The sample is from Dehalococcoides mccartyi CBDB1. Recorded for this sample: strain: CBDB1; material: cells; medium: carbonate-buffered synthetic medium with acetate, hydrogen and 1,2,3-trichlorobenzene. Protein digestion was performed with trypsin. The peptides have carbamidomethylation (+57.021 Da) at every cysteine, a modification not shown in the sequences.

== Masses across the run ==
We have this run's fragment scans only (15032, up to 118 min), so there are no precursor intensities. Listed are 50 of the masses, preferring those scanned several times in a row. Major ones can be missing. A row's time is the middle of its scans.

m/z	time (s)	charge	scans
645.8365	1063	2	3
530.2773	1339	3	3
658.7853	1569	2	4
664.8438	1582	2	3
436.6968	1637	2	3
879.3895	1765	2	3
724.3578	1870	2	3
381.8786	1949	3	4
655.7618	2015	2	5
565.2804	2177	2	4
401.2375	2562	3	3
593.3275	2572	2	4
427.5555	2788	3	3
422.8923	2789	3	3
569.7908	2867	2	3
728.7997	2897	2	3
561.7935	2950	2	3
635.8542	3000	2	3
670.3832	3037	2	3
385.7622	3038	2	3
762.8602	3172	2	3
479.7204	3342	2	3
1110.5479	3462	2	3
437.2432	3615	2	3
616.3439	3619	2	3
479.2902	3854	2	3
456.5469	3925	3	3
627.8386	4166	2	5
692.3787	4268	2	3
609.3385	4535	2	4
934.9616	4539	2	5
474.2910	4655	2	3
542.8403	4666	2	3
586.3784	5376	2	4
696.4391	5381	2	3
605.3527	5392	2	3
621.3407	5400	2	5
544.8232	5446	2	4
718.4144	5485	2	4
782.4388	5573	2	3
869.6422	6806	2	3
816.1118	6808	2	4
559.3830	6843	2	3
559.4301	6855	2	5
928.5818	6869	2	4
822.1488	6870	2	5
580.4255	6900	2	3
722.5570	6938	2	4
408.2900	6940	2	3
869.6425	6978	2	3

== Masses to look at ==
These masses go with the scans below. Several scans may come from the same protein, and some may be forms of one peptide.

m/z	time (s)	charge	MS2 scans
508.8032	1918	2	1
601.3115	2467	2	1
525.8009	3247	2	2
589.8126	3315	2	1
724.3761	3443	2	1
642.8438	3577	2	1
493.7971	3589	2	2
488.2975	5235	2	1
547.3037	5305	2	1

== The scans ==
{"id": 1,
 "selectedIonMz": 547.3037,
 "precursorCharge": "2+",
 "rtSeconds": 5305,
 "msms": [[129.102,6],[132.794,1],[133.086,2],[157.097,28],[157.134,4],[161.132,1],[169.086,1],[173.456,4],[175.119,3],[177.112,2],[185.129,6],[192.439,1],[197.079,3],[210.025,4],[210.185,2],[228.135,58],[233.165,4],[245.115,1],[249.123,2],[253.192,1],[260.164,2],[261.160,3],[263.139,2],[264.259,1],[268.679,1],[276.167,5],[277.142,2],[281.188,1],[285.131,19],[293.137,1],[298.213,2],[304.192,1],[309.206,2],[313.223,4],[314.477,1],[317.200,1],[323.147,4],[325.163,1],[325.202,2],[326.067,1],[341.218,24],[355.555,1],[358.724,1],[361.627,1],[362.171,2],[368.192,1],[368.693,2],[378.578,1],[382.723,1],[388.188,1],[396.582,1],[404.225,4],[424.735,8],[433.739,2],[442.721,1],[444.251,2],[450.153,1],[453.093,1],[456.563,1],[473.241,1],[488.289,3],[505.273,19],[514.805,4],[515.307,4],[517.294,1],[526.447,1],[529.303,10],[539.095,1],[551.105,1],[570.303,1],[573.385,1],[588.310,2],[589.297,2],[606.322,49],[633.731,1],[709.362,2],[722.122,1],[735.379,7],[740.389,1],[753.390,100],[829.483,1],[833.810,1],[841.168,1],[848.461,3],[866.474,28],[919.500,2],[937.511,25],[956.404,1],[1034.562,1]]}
Peak annotations:
175.12 y1
276.17 y2
404.23 y3
505.27 y4
606.32 y5
753.39 y6
866.47 y7
433.74 y7++
937.51 y8
157.10 b1
228.14 b2
341.22 b3
488.29 b4
588.31 y5-H2O
589.30 y5-NH3
735.38 y6-H2O
368.19 y6-H2O++
848.46 y7-H2O
424.74 y7-H2O++
129.10 a1
313.22 a3
157.13 internal-AL-CO
185.13 internal-AL
233.17 internal-LF-CO
249.12 internal-FT
261.16 internal-LF
Proposed sequence: [Carbamyl]-LALFTTQTR
Confidence: 85%
Other contenders: anything else (prob. 15%)
From: Protein translocase subunit SecD (secD, A0A916KLT2)

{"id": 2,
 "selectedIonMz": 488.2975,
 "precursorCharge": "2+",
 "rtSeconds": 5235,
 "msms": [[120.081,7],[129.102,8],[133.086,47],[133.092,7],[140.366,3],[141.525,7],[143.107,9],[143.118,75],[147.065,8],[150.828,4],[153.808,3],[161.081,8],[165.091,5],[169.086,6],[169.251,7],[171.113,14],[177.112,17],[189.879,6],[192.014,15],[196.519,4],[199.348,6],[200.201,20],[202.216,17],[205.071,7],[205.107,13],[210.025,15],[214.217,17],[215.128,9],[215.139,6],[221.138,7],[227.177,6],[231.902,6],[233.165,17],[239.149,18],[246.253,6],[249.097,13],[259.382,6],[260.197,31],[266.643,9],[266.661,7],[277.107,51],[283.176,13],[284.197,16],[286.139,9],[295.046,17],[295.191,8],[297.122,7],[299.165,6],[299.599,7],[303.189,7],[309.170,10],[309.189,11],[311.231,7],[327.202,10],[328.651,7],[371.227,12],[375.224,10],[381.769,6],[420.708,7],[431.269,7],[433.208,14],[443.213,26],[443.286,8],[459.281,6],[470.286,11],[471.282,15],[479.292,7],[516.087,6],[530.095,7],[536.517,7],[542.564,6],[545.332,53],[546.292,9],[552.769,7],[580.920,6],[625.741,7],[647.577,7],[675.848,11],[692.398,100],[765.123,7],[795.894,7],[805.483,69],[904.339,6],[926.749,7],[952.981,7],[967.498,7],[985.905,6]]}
Peak annotations:
260.20 y2
375.22 y3
545.33 y5
692.40 y6
805.48 y7
171.11 b2
284.20 b3
431.27 b4
129.10 y1-H2O
471.28 y4-NH3
143.12 a2
479.29 parent-H2O++
286.14 internal-GLD
433.21 internal-FGLD
120.08 immonium F
Proposed sequence: GILFGLDLK
Confidence: 99%
Other contenders: none found
From: Protein translocase subunit SecD (secD, A0A916KLT2)

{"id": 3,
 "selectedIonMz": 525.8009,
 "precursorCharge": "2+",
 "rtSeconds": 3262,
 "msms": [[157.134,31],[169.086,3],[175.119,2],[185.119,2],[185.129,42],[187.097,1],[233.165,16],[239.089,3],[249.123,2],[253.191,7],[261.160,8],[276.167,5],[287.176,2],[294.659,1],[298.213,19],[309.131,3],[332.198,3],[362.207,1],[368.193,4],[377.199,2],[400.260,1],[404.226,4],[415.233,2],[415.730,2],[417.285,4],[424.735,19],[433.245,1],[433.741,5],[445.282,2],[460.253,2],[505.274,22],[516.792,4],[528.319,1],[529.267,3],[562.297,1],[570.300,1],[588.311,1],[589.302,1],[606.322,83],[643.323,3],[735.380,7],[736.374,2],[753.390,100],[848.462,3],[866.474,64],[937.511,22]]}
Relative to scan 1, the neutral mass is about 43.01 Da lighter. Recurring here: that scan's y2, y3, y4, y5, y6, y7, y7++ and y8. Shifted by that mass: that scan's b2 to 185.13, b3 to 298.21, b4 to 445.28.
Peak annotations:
175.12 y1
276.17 y2
404.23 y3
505.27 y4
606.32 y5
753.39 y6
377.20 y6++
866.47 y7
433.74 y7++
937.51 y8
185.13 b2
298.21 b3
445.28 b4
588.31 y5-H2O
294.66 y5-H2O++
735.38 y6-H2O
368.19 y6-H2O++
848.46 y7-H2O
424.74 y7-H2O++
460.25 y8-H2O++
528.32 b5-H2O
157.13 a2
417.29 a4
516.79 parent-H2O++
233.17 internal-LF-CO
249.12 internal-FT
261.16 internal-LF
332.20 internal-ALF
362.21 internal-LFT
433.25 internal-ALFT
Proposed sequence: LALFTTQTR
Confidence: 99%
Other contenders: none found
From: Protein translocase subunit SecD (secD, A0A916KLT2)

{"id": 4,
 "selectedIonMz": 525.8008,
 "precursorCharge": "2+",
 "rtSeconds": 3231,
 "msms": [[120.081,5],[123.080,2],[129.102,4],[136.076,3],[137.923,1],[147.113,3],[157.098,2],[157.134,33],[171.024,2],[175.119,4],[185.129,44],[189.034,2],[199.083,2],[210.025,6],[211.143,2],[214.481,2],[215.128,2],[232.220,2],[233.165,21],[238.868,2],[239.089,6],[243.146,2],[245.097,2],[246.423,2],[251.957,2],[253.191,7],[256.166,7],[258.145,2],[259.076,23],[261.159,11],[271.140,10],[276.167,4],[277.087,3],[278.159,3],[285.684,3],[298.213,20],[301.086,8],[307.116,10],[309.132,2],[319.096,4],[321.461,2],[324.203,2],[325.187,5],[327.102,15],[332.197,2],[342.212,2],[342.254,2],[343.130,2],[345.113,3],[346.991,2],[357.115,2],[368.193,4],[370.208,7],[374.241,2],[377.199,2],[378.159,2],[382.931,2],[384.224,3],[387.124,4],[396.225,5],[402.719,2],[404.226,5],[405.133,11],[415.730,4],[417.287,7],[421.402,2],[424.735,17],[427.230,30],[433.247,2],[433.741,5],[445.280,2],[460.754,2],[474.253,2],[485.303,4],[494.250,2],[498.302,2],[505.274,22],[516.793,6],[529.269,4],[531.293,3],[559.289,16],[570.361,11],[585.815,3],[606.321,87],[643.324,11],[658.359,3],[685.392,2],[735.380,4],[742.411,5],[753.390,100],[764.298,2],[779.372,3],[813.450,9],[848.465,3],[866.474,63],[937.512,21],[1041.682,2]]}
Same precursor as scan 3. Recurring here: that scan's y3, y4, y5, y6, y6++, y7, y7++ and y8.
Peak annotations:
175.12 y1
276.17 y2
404.23 y3
505.27 y4
606.32 y5
753.39 y6
377.20 y6++
866.47 y7
433.74 y7++
937.51 y8
185.13 b2
298.21 b3
445.28 b4
735.38 y6-H2O
368.19 y6-H2O++
848.47 y7-H2O
424.74 y7-H2O++
157.13 a2
417.29 a4
516.79 parent-H2O++
233.17 internal-LF-CO
261.16 internal-LF
332.20 internal-ALF
433.25 internal-ALFT
120.08 immonium F
Proposed sequence: LALFTTQTR
Confidence: 99%
Other contenders: none found
From: Protein translocase subunit SecD (secD, A0A916KLT2)

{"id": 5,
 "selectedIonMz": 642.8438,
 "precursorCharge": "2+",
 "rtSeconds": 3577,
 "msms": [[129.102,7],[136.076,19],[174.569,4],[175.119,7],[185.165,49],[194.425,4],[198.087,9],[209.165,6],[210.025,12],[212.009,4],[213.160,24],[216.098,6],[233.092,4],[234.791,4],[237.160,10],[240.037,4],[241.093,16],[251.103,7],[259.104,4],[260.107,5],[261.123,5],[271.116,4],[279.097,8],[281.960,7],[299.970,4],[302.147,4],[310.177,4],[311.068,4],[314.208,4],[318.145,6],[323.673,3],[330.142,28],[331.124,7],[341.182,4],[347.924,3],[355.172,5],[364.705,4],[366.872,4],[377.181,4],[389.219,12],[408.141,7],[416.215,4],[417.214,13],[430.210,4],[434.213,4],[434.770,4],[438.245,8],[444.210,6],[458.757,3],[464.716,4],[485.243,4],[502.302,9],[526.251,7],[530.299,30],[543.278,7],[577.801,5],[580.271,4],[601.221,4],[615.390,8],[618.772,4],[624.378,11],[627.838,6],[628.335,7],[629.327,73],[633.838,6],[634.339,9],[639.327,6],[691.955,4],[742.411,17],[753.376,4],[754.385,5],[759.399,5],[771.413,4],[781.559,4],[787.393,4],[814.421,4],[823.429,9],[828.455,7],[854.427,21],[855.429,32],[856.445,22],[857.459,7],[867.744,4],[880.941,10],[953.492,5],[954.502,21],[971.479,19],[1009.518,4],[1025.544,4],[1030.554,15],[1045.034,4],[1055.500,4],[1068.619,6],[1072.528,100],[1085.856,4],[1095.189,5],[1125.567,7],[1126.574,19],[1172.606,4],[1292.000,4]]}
Peak annotations:
175.12 y1
629.33 y5
742.41 y6
971.48 y8
1072.53 y9
213.16 b2
314.21 b3
543.28 b5
1055.50 y9-NH3
526.25 b5-NH3
185.17 a2
633.84 parent-H2O++
331.12 internal-TDN
444.21 internal-TDNL
634.34 parent-H2O++ isotope
Proposed sequence: IVTDNLPDLER
Confidence: 90%
Other contenders: none found
From: Indole-3-glycerol phosphate synthase (trpC, Q3ZZ14)

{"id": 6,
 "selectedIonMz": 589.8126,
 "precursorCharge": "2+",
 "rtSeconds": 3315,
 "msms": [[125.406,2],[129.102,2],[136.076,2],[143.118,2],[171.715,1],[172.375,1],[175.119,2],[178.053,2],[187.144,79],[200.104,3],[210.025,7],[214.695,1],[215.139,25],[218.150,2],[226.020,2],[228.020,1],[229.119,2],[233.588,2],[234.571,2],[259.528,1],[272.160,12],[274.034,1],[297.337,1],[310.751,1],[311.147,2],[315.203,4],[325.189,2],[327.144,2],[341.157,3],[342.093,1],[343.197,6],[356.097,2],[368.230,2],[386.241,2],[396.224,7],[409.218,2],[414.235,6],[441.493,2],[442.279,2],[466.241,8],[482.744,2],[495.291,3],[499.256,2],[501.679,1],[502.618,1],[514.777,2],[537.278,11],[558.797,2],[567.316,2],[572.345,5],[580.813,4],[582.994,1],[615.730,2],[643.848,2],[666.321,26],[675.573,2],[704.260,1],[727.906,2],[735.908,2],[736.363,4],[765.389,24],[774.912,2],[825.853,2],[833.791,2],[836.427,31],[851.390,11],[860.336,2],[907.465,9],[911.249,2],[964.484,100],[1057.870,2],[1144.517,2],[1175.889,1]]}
Peak annotations:
175.12 y1
409.22 y3
466.24 y4
537.28 y5
666.32 y6
765.39 y7
836.43 y8
907.47 y9
964.48 y10
482.74 y10++
215.14 b2
272.16 b3
343.20 b4
414.24 b5
325.19 b4-H2O
396.22 b5-H2O
495.29 b6-H2O
187.14 a2
315.20 a4
386.24 a5
200.10 internal-GAA
229.12 internal-VE
Proposed sequence: TLGAAVEAGFSR
Confidence: 99%
Other contenders: none found
From: Protein translocase subunit SecD (secD, A0A916KLT2)

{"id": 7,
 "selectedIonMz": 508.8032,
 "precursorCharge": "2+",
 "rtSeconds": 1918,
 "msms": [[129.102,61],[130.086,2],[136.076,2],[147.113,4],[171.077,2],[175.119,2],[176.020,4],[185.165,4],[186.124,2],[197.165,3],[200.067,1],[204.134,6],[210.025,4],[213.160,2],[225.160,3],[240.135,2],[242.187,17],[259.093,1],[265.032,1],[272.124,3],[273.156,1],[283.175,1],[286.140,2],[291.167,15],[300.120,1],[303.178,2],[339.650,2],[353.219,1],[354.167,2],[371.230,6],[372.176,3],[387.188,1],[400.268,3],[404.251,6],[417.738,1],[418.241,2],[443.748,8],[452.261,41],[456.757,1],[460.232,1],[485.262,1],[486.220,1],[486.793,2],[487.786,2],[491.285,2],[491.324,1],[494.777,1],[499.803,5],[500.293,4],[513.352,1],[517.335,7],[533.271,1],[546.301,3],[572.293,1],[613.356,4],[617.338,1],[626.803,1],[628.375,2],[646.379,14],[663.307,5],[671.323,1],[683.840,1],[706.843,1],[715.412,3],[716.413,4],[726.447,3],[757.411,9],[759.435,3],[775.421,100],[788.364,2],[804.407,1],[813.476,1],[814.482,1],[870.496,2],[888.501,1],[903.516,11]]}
Peak annotations:
147.11 y1
204.13 y2
291.17 y3
404.25 y4
517.34 y5
646.38 y6
775.42 y7
903.52 y8
452.26 y8++
242.19 b2
371.23 b3
613.36 b5
726.45 b6
813.48 b7
870.50 b8
129.10 y1-H2O
130.09 y1-NH3
186.12 y2-H2O
273.16 y3-H2O
757.41 y7-H2O
443.75 y8-NH3++
225.16 b2-NH3
353.22 b3-H2O
499.80 parent-H2O++
500.29 parent-NH3++
259.09 internal-EE
354.17 internal-EEL-H2O
372.18 internal-EEL
387.19 internal-KEE
485.26 internal-EELL
814.48 b7 isotope
Proposed sequence: LKEELLSGK
Confidence: 99%
Other contenders: none found
From: Protein translocase subunit SecD (secD, A0A916KLT2)

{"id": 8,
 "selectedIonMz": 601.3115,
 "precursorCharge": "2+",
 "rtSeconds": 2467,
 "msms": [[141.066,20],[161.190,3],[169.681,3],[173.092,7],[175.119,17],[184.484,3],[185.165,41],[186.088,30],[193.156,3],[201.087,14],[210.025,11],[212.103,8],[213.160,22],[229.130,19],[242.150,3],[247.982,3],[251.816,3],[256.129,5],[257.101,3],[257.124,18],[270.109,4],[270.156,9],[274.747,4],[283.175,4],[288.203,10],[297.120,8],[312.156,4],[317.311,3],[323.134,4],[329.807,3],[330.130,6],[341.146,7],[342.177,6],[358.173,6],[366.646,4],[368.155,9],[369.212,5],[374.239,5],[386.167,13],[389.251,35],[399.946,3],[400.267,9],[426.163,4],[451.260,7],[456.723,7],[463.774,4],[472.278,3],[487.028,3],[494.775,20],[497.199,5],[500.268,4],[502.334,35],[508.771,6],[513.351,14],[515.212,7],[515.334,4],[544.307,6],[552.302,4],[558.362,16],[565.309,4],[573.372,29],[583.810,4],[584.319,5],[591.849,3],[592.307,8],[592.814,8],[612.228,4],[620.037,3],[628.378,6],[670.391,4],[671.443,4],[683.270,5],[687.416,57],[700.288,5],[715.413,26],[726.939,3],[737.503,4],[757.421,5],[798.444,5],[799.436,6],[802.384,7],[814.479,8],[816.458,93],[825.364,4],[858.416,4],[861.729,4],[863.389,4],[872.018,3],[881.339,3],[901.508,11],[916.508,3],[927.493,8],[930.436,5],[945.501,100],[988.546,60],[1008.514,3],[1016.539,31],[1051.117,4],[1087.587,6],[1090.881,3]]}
Peak annotations:
175.12 y1
288.20 y2
389.25 y3
502.33 y4
573.37 y5
687.42 y6
816.46 y7
945.50 y8
1016.54 y9
508.77 y9++
186.09 b3
257.12 b4
386.17 b5
515.21 b6
700.29 b8
670.39 y6-NH3
798.44 y7-H2O
799.44 y7-NH3
927.49 y8-H2O
368.16 b5-H2O
497.20 b6-H2O
612.23 b7-NH3
683.27 b8-NH3
229.13 a4
358.17 a5
592.31 parent-H2O++
173.09 internal-AE-CO
201.09 internal-AE
330.13 internal-AEE
592.81 parent-H2O++ isotope
Proposed sequence: GGAAEENALTLR
Confidence: 99%
Other contenders: none found
From: Anthranilate phosphoribosyltransferase (trpD, Q3ZZ15)

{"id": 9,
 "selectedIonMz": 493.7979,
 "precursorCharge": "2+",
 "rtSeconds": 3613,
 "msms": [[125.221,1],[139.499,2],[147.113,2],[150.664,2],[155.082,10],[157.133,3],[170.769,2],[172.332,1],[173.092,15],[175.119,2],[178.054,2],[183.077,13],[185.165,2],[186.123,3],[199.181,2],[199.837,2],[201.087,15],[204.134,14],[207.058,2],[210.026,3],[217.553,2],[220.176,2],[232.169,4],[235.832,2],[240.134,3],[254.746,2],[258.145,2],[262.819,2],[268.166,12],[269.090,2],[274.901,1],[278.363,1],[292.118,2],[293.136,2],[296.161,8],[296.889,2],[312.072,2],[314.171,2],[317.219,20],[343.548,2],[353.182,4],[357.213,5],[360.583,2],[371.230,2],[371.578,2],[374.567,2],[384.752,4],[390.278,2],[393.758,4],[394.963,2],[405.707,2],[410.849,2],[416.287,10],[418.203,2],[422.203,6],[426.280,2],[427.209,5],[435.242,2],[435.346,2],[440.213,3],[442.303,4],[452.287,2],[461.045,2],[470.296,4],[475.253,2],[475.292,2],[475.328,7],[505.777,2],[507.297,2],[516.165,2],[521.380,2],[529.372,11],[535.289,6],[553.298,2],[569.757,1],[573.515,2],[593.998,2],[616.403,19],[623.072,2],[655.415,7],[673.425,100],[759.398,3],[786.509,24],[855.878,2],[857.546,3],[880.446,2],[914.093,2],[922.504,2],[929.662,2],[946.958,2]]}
Peak annotations:
147.11 y1
204.13 y2
317.22 y3
416.29 y4
529.37 y5
616.40 y6
673.43 y7
786.51 y8
393.76 y8++
857.55 y9
201.09 b2
314.17 b3
186.12 y2-H2O
655.42 y7-H2O
384.75 y8-H2O++
183.08 b2-H2O
296.16 b3-H2O
353.18 b4-H2O
440.21 b5-H2O
553.30 b6-H2O
173.09 a2
240.13 internal-IGS-H2O
258.15 internal-IGS
357.21 internal-GSLV
371.23 internal-IGSL
Proposed sequence: EAIGSLVLGK
Confidence: 99%
Other contenders: none found
From: Anthranilate phosphoribosyltransferase (trpD, Q3ZZ15)

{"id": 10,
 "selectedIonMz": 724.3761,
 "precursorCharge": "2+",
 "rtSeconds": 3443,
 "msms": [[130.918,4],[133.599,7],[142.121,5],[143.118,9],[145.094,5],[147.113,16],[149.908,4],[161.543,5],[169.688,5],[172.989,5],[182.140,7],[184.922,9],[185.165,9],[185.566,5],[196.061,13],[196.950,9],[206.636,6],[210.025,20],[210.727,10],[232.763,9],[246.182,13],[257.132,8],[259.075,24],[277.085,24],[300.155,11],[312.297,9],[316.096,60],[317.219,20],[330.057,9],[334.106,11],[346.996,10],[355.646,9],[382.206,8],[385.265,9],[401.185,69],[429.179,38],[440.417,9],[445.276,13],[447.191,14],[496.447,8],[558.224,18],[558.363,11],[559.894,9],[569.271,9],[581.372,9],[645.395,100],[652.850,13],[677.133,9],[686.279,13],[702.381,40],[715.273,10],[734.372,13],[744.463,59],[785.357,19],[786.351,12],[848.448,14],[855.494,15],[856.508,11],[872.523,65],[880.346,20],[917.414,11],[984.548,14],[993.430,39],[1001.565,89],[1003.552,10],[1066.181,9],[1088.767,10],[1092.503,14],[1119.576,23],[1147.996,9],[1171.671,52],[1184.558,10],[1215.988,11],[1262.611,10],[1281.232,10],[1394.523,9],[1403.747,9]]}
Peak annotations:
147.11 y1
246.18 y2
317.22 y3
445.28 y4
558.36 y5
645.40 y6
744.46 y7
872.52 y8
1001.57 y9
1171.67 y11
277.09 b2
334.11 b3
447.19 b4
855.49 y8-NH3
259.08 b2-H2O
316.10 b3-H2O
429.18 b4-H2O
558.22 b5-H2O
686.28 b6-H2O
785.36 b7-H2O
1184.56 b11-H2O
300.16 internal-GLE
Proposed sequence: EM[Oxidation]GLEQVSLQAVK
Confidence: 99%
Other contenders: none found
From: Anthranilate phosphoribosyltransferase (trpD, Q3ZZ15)

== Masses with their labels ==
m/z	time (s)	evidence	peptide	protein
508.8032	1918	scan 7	LKEELLSGK	secD
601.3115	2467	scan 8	GGAAEENALTLR	trpD
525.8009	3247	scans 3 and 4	LALFTTQTR	secD
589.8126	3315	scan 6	TLGAAVEAGFSR	secD
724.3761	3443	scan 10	EM[Oxidation]GLEQVSLQAVK	trpD
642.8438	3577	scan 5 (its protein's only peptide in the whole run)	IVTDNLPDLER	trpC (rests on one peptide)
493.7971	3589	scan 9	EAIGSLVLGK	trpD
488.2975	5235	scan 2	GILFGLDLK	secD
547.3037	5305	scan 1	[Carbamyl]-LALFTTQTR	secD

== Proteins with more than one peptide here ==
- Scans 1, 2, 3, 4, 6 and 7: 4 peptides of Protein translocase subunit SecD (secD, A0A916KLT2). These scans cover residues 35-43, 347-367 and 437-445 of its 449 residues.
- Scans 8, 9 and 10: 3 peptides of Anthranilate phosphoribosyltransferase (trpD, Q3ZZ15). These scans cover residues 4-13 and 253-277 of its 341 residues.